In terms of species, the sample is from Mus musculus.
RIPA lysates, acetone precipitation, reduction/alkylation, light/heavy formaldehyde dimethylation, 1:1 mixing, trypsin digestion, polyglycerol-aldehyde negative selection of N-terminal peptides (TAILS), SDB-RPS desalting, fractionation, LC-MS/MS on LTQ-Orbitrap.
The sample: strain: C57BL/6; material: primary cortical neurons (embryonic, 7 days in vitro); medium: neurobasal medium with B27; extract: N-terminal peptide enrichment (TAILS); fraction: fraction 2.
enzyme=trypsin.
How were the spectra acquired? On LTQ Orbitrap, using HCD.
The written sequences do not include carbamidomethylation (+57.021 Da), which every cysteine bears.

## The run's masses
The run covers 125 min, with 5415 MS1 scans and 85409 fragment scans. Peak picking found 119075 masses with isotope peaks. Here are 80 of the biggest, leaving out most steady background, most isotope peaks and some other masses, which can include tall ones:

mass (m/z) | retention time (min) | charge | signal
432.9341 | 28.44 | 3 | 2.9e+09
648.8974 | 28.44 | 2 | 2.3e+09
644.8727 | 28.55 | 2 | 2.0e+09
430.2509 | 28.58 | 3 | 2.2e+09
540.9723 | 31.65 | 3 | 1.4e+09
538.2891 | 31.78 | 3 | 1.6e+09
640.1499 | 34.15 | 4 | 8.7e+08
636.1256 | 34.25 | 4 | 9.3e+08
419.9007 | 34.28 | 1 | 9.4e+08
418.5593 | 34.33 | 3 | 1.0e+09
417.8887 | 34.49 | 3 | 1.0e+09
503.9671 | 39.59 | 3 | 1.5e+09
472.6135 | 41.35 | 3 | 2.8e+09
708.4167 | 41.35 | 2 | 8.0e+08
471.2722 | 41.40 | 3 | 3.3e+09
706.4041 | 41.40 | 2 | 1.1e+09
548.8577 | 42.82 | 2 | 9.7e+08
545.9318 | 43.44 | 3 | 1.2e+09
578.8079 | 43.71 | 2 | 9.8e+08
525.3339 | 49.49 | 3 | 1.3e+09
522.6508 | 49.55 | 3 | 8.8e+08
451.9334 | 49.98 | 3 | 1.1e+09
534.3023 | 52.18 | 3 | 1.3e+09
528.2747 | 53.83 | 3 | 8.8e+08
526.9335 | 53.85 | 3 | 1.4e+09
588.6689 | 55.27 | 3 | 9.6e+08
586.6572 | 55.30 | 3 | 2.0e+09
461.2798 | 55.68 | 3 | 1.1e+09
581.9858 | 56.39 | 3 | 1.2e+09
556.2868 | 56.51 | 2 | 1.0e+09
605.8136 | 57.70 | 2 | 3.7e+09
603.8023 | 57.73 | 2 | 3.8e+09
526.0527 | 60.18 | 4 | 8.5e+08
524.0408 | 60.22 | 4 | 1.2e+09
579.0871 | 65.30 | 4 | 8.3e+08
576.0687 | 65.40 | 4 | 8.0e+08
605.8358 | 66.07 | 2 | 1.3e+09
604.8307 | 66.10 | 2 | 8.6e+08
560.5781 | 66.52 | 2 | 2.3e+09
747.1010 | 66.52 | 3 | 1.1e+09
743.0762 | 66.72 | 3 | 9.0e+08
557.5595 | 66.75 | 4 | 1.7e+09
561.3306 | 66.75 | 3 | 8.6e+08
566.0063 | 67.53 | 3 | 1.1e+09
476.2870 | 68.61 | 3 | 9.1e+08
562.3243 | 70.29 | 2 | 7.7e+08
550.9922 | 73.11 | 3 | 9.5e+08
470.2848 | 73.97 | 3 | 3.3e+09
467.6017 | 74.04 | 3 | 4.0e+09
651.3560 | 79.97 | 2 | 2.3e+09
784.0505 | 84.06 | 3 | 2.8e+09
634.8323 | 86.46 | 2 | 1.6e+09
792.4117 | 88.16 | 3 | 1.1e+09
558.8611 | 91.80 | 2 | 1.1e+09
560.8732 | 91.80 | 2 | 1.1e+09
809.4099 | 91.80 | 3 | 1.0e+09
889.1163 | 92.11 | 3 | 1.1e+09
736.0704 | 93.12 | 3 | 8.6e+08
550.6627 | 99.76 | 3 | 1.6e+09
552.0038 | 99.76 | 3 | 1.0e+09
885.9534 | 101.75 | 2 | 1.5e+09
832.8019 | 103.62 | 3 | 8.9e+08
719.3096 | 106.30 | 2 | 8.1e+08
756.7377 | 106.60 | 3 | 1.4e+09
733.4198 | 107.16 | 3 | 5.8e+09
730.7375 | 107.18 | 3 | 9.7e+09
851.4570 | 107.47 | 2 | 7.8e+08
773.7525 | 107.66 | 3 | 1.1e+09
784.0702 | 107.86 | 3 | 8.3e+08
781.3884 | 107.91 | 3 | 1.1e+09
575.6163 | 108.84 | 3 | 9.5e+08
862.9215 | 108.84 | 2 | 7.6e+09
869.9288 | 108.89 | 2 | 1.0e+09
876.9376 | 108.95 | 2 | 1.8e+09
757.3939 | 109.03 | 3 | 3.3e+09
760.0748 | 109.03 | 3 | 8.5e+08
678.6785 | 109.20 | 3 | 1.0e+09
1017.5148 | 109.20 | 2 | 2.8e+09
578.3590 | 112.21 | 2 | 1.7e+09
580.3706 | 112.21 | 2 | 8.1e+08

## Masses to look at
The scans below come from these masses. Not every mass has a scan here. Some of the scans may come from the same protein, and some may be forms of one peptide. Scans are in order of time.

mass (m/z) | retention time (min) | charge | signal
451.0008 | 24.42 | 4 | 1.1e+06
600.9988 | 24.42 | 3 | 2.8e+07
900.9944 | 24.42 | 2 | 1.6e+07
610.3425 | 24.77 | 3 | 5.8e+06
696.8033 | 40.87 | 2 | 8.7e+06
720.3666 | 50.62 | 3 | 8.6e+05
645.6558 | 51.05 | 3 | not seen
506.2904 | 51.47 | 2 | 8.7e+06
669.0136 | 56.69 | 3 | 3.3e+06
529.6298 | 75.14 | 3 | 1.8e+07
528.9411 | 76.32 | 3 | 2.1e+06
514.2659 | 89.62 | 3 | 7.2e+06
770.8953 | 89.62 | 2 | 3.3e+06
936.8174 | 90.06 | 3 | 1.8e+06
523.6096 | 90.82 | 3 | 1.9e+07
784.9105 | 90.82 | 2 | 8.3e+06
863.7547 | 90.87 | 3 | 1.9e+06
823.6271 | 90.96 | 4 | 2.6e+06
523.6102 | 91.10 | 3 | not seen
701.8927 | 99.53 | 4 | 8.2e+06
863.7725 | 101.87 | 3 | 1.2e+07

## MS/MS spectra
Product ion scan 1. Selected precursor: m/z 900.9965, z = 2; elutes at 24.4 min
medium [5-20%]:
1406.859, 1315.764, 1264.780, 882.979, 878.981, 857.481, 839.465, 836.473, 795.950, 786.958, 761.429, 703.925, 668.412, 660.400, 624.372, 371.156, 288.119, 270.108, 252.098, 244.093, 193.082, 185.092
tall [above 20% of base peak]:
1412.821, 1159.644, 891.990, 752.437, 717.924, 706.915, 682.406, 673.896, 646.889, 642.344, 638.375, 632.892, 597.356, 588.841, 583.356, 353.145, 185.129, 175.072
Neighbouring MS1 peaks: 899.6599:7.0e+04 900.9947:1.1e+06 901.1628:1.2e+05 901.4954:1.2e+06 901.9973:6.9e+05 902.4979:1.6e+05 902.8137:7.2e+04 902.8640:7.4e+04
Fragment annotation:
193.082,y2 +SS
1159.644,y12
1315.764,y13 +K[Dimethyl]
1412.821,y14 +P
706.915,y14^2
836.473,y17^2 +GTT
288.119,b3 +EGT
642.344,b6 +TPK[Dimethyl]
597.356,b11^2
646.889,b12^2 +V
682.406,b13^2 +A
717.924,b14^2 +A
175.072,y2-18
270.108,b3-18
371.156,b4-18
588.841,b11-17^2
638.375,b12-17^2
673.896,b13-17^2
752.437,b15-18^2
795.950,b16-18^2
839.465,b17-18^2
891.990,p-18^2
Likeliest peptide: EGTTPK[Dimethyl]PK[Dimethyl]RAAVAASSSS
ID confidence: fairly high
Runners-up: none close

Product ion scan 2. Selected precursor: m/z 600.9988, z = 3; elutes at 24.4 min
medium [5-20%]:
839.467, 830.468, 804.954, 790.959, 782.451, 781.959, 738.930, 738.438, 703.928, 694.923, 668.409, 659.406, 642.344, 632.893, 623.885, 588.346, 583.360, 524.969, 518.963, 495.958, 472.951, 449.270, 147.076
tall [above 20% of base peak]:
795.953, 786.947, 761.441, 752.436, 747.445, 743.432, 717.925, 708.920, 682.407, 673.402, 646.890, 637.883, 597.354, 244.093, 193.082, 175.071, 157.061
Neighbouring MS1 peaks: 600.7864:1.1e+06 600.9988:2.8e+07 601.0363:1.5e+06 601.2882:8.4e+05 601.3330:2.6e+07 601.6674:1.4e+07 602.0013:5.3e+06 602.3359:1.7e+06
Fragment annotation:
193.082,y2 +SS
642.344,b6
597.354,b11^2
646.890,b12^2 +V
682.407,b13^2 +A
717.925,b14^2 +A
761.441,b15^2 +S
804.954,b16^2 +S
175.071,y2-18
588.346,b11-18^2
637.883,b12-18^2
673.402,b13-18^2
708.920,b14-18^2
752.436,b15-18^2
795.953,b16-18^2
839.467,b17-18^2
Likeliest peptide: EGTTPK[Dimethyl]PK[Dimethyl]RAAVAASSSS
ID confidence: very low
Runners-up: none close

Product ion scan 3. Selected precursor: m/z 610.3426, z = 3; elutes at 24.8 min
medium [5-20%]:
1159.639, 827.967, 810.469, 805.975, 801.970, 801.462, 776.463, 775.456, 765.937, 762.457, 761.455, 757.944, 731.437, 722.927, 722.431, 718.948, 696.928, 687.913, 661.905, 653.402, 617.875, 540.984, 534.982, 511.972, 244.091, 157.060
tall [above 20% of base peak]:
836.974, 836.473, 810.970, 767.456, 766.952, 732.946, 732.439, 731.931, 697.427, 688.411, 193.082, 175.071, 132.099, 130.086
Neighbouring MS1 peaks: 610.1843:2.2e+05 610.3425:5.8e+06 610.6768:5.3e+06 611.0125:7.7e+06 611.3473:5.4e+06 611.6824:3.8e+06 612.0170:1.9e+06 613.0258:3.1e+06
Fragment annotation:
193.082,y2 +SS
1159.639,y12
836.473,y17^2
775.456,b15^2
175.071,y2-18
687.913,b13-17^2
130.086,a1
688.411,b13-17^2+i
836.974,y17^2+i
Likeliest peptide: [Dimethyl]-EGTTPK[Dimethyl]PK[Dimethyl]RAAVAASSSS
ID confidence: low
Runners-up: RPAHWRALPGTRAPSR (very low)

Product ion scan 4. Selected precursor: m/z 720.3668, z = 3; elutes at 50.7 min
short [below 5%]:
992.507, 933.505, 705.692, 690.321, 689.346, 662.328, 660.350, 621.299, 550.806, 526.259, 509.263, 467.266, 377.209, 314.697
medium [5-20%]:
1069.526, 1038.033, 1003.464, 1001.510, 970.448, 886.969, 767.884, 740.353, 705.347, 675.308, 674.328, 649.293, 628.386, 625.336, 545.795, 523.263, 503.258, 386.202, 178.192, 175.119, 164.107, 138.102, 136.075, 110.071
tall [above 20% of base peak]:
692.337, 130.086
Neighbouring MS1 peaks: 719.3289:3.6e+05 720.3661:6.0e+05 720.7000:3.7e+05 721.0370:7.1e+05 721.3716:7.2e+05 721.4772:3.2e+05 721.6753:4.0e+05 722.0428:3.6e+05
Fragment annotation:
175.119,y1 +R
526.259,y4 +YTS
625.336,y5 +V
740.353,y6 +D
970.448,y8 +TE
1069.526,y9 +V
886.969,y14^2
1001.510,y16^2 +ND
545.795,b8^2
767.884,b12^2
992.507,y16-18^2
130.086,a1
386.202,int. NDK[Dimethyl]
136.075,imm Y
Likeliest peptide: [Dimethyl]-ENDK[Dimethyl]VK[Dimethyl]YEVTEDVYTSR
ID confidence: fairly high
Runners-up: none close

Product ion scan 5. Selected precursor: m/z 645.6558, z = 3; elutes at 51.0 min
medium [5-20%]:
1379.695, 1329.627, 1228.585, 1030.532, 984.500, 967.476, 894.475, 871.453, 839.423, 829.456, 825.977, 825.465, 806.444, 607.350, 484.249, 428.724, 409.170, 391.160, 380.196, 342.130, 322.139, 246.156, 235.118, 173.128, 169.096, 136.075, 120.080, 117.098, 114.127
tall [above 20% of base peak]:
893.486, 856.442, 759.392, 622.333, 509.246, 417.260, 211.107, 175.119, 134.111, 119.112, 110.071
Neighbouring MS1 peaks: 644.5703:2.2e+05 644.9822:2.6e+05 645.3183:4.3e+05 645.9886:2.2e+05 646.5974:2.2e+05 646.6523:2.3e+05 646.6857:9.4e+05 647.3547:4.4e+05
Fragment annotation:
175.119,y1 +R
509.246,y4 +GNY
622.333,y5 +I
759.392,y6 +H
380.196,y6^2
856.442,y7 +P
428.724,y7^2
984.500,y8 +Q
1228.585,y10 +DE
1329.627,y11 +T
839.423,y7-17
967.476,y8-17
484.249,y8-17^2
119.112,a1
235.118,int. PH
110.071,imm H
136.075,imm Y
Likeliest peptide: [Dimethyl:2H(4)]-NSITSATDEQPHIGNYR
ID confidence: fairly high
Runners-up: none close

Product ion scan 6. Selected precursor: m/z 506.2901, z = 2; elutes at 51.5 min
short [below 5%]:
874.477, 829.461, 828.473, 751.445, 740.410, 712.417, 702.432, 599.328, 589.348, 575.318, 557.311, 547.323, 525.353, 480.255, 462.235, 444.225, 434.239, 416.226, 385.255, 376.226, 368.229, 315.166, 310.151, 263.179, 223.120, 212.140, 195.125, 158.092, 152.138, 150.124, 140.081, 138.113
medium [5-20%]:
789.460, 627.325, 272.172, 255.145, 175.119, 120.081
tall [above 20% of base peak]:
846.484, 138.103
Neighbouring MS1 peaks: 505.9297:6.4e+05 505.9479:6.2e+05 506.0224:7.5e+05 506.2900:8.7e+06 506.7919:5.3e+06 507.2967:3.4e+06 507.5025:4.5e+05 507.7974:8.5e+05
Fragment annotation:
175.119,y1 +R
272.172,y2 +P
385.255,y3 +L
589.348,y5 +GF
702.432,y6 +L
789.460,y7 +S
846.484,y8 +G
223.120,b2 +[Dimethyl]-HG
310.151,b3 +S
480.255,b5 +LG
627.325,b6 +F
740.410,b7 +L
158.092,y1-17
255.145,y2-17
368.229,y3-17
828.473,y8-18
829.461,y8-17
138.103,a1
195.125,a2
599.328,a6
712.417,a7
315.166,int. GSLG
120.081,imm F
Likeliest peptide: [Dimethyl]-HGSLGFLPR
ID confidence: fairly high
Runners-up: none close

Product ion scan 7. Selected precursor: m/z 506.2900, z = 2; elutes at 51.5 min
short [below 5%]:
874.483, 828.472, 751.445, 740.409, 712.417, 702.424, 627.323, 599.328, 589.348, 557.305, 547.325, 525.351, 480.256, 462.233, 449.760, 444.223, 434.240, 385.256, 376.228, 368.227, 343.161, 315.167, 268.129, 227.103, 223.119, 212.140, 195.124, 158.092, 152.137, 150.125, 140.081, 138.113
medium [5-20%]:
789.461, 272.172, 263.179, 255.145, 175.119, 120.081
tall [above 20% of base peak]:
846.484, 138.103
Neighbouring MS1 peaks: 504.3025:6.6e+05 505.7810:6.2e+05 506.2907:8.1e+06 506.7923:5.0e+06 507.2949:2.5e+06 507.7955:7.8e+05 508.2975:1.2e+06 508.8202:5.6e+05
Same precursor as scan 6 and at about the same time. The peaks in common include scan 6's b7, y1, y2, y3, y5, y6, y7 and y8.
Fragment annotation:
175.119,y1 +R
272.172,y2 +P
385.256,y3 +L
589.348,y5 +GF
702.424,y6 +L
789.461,y7 +S
846.484,y8 +G
223.119,b2 +[Dimethyl]-HG
480.256,b5 +SLG
627.323,b6 +F
740.409,b7 +L
158.092,y1-17
255.145,y2-17
368.227,y3-17
828.472,y8-18
138.103,a1
195.124,a2
599.328,a6
712.417,a7
315.167,int. GSLG
120.081,imm F
Likeliest peptide: [Dimethyl]-HGSLGFLPR
ID confidence: fairly high
Runners-up: none close

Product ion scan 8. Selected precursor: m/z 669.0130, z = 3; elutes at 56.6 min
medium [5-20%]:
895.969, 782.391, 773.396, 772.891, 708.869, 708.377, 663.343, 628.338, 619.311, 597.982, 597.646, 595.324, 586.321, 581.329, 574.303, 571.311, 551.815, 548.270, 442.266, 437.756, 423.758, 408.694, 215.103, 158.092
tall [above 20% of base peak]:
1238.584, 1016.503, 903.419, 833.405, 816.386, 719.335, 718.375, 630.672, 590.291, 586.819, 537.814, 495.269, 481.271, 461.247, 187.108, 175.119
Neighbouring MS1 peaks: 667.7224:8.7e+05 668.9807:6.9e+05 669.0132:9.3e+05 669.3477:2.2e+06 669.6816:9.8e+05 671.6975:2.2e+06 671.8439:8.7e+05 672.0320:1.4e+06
Fragment annotation:
175.119,y1 +R
461.247,y4 +SQA
590.291,y5 +E
719.335,y6 +E
816.386,y7 +P
408.694,y7^2
903.419,y8 +S
1016.503,y9 +L
586.819,y10^2 +K[Dimethyl]
782.391,y13^2 +EFD
895.969,y15^2 +AK[Dimethyl]
597.646,y15^3
630.672,y16^3 +V
215.103,b2 +DV
442.266,b4 +AK[Dimethyl]
571.311,b5 +E
718.375,b6 +F
833.405,b7 +D
495.269,b8^2 +K[Dimethyl]
551.815,b9^2 +L
595.324,b10^2 +S
708.377,b12^2 +PE
772.891,b13^2 +E
158.092,y1-17
586.321,b10-18^2
187.108,a2
663.343,p-17^3
548.270,int. K[Dimethyl]EFD
597.982,y15^3+i
773.396,b13^2+i
Likeliest peptide: DVAK[Dimethyl]EFDK[Dimethyl]LSPEESQAR
ID confidence: fairly high
Runners-up: none close

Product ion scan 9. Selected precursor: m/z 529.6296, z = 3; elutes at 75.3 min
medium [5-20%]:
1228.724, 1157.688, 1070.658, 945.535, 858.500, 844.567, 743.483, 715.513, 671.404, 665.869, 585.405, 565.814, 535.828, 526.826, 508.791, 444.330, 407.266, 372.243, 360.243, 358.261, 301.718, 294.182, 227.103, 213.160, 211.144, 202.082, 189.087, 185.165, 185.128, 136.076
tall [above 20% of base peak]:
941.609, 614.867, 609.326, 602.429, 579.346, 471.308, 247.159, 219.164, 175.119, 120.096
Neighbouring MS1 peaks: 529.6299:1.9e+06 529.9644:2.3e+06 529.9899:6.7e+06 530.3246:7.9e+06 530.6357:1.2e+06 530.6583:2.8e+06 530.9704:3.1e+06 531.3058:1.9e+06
Fragment annotation:
175.119,y1 +R
743.483,y6
372.243,y6^2
858.500,y7 +D
945.535,y8 +S
508.791,y9^2 +A
565.814,y10^2 +N
609.326,y11^2 +S
665.869,y12^2 +I
Likeliest peptide: E[Methyl]LISNASDALEK[Methyl]LR
ID confidence: medium
Runners-up: E[Methyl]LISNASDALE[Methyl]KLR (very low)

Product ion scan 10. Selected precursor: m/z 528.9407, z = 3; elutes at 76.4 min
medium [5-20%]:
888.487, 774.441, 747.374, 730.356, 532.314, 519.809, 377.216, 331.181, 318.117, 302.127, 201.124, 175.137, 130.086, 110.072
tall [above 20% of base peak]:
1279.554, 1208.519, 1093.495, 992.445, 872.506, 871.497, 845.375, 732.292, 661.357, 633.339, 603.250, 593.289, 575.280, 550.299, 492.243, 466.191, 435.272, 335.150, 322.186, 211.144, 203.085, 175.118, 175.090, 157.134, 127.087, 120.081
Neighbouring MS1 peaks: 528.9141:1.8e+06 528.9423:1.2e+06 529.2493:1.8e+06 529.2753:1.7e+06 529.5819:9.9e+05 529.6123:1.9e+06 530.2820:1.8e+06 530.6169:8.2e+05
Fragment annotation:
175.118,y1 +R
322.186,y2 +F
435.272,y3 +L
550.299,y4 +D
532.314,b4
661.357,b5 +E
331.181,b5^2
774.441,b6 +L
888.487,b7 +N
633.339,y5-64
747.374,y6-64
120.081,imm F
Likeliest peptide: [Dimethyl]-AK[Dimethyl]FEELNM[Oxidation]DLFR
ID confidence: fairly high
Runners-up: none close

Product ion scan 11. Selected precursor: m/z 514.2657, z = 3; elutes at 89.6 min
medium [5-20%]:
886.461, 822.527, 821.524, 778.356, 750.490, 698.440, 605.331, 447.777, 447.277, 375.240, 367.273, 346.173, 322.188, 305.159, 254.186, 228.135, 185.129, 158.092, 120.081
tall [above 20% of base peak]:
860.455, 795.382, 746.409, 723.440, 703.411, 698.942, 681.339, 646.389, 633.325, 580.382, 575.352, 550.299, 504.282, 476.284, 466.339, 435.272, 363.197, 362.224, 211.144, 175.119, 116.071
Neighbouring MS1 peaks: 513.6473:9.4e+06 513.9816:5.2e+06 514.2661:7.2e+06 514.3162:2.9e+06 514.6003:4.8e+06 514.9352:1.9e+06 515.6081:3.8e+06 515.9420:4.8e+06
Relative to scan 10, the neutral mass is about 44.02 Da lighter. Shared peaks include that scan's y1, y2, y3 and y4.
Fragment annotation:
175.119,y1 +R
322.188,y2 +F
435.272,y3 +L
550.299,y4 +D
681.339,y5 +M
795.382,y6 +N
375.240,b3 +AK[Dimethyl]F
504.282,b4 +E
633.325,b5 +E
746.409,b6 +L
860.455,b7 +N
158.092,y1-17
305.159,y2-17
778.356,y6-17
211.144,b2-17
476.284,a4
605.331,a5
120.081,imm F
Likeliest peptide: AK[Dimethyl]FEELNMDLFR
ID confidence: fairly high
Runners-up: none close

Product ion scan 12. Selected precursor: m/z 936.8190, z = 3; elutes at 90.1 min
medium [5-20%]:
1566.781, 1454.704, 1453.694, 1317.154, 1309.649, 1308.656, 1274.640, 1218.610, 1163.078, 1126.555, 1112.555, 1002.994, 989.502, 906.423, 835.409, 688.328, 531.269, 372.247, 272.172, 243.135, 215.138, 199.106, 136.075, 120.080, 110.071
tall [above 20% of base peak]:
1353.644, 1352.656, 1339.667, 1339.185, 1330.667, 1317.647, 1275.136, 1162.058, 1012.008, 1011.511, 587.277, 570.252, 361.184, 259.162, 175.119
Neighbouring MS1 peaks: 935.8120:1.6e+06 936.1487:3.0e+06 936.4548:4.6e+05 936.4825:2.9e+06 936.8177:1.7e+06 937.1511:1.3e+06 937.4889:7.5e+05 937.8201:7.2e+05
Fragment annotation:
175.119,y1 +R
361.184,y3 +GE
587.277,y5 +PE
688.328,y6 +T
835.409,y7 +F
906.423,y8 +A
1352.656,y12
1453.694,y13 +T
1566.781,y14 +I
1011.511,y18^2
1274.640,y23^2
1339.185,y24^2 +E
1317.647,b24^2
570.252,y5-17
1002.994,y18-17^2
1330.667,y24-17^2
1308.656,b24-18^2
199.106,int. TP
215.138,int. IT
243.135,int. EI
120.080,imm F
136.075,imm Y
1012.008,y18^2+i
1275.136,y23^2+i
1454.704,y13+i
Likeliest peptide: [Dimethyl:2H(4)]-VEIIANDQGNRITPSYVAFTPEGER
ID confidence: fairly high
Runners-up: none close

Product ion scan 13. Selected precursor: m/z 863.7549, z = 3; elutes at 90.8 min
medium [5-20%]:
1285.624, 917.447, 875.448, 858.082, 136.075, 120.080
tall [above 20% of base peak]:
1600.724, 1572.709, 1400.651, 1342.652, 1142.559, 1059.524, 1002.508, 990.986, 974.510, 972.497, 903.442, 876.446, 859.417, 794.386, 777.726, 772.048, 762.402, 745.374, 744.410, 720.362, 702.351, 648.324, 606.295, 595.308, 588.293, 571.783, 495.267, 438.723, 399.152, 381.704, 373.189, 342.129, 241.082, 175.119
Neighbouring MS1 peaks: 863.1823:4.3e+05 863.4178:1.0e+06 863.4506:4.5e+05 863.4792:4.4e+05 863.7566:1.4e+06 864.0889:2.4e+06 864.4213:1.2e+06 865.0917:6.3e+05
Fragment annotation:
175.119,y1 +R
762.402,y6
381.704,y6^2
876.446,y7 +N
438.723,y7^2
495.267,y8^2 +I
595.308,y10^2 +AE
794.386,y14^2
917.447,y16^2 +FV
990.986,y17^2 +F
777.726,y20^3 +PPR
903.442,b7
1002.508,b8 +V
1059.524,b9 +G
1285.624,b11 +PE
1400.651,b12 +D
1600.724,b14 +AE
648.324,y5-17
745.374,y6-17
373.189,y6-17^2
859.417,y7-17
972.497,y8-17
241.082,b2-18
974.510,a8
858.082,p-17^3
342.129,int. PED
399.152,int. GPED
588.293,int. PGNYR
120.080,imm F
136.075,imm Y
Likeliest peptide: [Acetyl]-SEPPRFFVGPEDAEINPGNYRR
ID confidence: high
Runners-up: none close

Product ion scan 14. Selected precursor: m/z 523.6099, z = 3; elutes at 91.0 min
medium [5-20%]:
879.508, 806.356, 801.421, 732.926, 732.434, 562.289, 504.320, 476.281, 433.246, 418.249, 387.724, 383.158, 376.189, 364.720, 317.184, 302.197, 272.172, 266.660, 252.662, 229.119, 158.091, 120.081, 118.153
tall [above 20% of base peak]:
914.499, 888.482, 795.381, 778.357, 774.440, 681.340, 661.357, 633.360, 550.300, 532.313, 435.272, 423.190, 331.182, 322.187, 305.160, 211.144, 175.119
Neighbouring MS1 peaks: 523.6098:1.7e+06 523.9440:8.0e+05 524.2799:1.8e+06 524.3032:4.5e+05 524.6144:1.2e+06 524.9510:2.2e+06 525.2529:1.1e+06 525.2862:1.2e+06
Against scan 11, the neutral mass is about 28.03 Da heavier. Shared peaks include that scan's y1, y2, y3, y4, y5 and y6. Shifted by that mass: that scan's b4 to 532.313, b5 to 661.357, b6 to 774.440, b7 to 888.482.
Fragment annotation:
175.119,y1 +R
322.187,y2 +F
435.272,y3 +L
550.300,y4 +D
681.340,y5 +M
795.381,y6 +N
532.313,b4
266.660,b4^2
661.357,b5 +E
331.182,b5^2
774.440,b6 +L
387.724,b6^2
888.482,b7 +N
158.091,y1-17
305.160,y2-17
418.249,y3-17
778.357,y6-17
504.320,a4
633.360,a5
229.119,int. DL
376.189,int. DLF
433.246,int. K[Dimethyl]FE
562.289,int. K[Dimethyl]FEE
120.081,imm F
Likeliest peptide: [Dimethyl]-AK[Dimethyl]FEELNMDLFR
ID confidence: fairly high
Runners-up: none close

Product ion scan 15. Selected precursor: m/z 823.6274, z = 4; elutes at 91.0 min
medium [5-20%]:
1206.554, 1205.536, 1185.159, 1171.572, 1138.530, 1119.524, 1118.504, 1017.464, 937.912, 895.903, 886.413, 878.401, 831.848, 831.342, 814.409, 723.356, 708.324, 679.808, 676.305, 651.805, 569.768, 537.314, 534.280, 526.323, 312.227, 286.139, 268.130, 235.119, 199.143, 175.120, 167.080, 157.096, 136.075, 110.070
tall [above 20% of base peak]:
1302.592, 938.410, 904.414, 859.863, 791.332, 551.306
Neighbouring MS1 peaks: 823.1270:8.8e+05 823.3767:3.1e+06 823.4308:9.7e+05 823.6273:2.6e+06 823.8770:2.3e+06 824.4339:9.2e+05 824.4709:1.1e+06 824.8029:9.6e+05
Fragment annotation: nothing assigned
Likeliest peptide: no confident match

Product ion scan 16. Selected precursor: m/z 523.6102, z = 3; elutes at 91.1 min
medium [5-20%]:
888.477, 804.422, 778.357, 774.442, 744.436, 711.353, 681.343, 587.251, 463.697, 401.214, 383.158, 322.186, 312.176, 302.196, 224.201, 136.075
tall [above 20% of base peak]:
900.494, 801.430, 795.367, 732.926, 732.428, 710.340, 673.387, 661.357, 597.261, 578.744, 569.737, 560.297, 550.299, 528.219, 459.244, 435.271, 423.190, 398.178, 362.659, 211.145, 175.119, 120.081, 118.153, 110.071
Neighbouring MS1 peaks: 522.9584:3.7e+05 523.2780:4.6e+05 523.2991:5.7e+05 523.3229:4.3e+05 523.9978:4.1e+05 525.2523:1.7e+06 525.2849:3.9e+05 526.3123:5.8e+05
The same precursor as scan 14 and at about the same time. The peaks in common include scan 14's b6, b7, y1, y2, y3, y4, y5 and y6.
Fragment annotation:
175.119,y1 +R
322.186,y2 +F
435.271,y3 +L
550.299,y4 +D
681.343,y5 +M
795.367,y6 +N
661.357,b5
774.442,b6 +L
888.477,b7 +N
778.357,y6-17
120.081,imm F
Likeliest peptide: [Dimethyl]-AK[Dimethyl]FEELNMDLFR
ID confidence: fairly high
Runners-up: none close

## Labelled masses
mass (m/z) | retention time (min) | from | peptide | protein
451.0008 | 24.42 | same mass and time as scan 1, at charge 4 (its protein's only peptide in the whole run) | EGTTPK[Dimethyl]PK[Dimethyl]RAAVAASSSS | Rpl37 (rests on one peptide)
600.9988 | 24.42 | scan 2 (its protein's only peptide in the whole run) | EGTTPK[Dimethyl]PK[Dimethyl]RAAVAASSSS (only a guess) | Rpl37, if the peptide is right (rests on one peptide)
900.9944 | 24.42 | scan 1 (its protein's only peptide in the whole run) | EGTTPK[Dimethyl]PK[Dimethyl]RAAVAASSSS | Rpl37 (rests on one peptide)
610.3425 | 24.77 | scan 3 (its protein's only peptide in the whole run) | [Dimethyl]-EGTTPK[Dimethyl]PK[Dimethyl]RAAVAASSSS (only a guess) | Rpl37, if the peptide is right (rests on one peptide)
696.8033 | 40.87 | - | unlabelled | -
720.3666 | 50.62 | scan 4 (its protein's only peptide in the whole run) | [Dimethyl]-ENDK[Dimethyl]VK[Dimethyl]YEVTEDVYTSR | Appl1 (rests on one peptide)
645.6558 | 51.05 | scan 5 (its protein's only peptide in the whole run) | [Dimethyl:2H(4)]-NSITSATDEQPHIGNYR | Mark1 (rests on one peptide)
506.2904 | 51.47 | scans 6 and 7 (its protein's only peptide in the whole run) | [Dimethyl]-HGSLGFLPR | Rpl3 (rests on one peptide)
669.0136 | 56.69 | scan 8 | DVAK[Dimethyl]EFDK[Dimethyl]LSPEESQAR | Rcn3
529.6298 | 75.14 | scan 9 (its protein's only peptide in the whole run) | E[Methyl]LISNASDALEK[Methyl]LR (site uncertain) | Trap1 (rests on one peptide)
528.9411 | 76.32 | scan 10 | [Dimethyl]-AK[Dimethyl]FEELNM[Oxidation]DLFR | Hspa5
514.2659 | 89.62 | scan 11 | AK[Dimethyl]FEELNMDLFR | Hspa5
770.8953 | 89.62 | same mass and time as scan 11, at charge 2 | AK[Dimethyl]FEELNMDLFR | Hspa5
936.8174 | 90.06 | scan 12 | [Dimethyl:2H(4)]-VEIIANDQGNRITPSYVAFTPEGER | Hspa5
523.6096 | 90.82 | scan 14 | [Dimethyl]-AK[Dimethyl]FEELNMDLFR | Hspa5
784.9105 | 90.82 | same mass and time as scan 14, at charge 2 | [Dimethyl]-AK[Dimethyl]FEELNMDLFR | Hspa5
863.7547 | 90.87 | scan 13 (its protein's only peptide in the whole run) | [Acetyl]-SEPPRFFVGPEDAEINPGNYRR | Ppip5k2 (rests on one peptide)
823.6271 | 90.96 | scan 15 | unlabelled | -
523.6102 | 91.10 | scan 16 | [Dimethyl]-AK[Dimethyl]FEELNMDLFR | Hspa5
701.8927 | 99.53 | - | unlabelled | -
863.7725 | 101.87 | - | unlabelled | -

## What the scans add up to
- Scans 10, 11, 12, 14 and 16: 2 peptides of Endoplasmic reticulum chaperone BiP (Hspa5, P20029). These scans cover residues 51-75 and 326-337 of its 655 residues.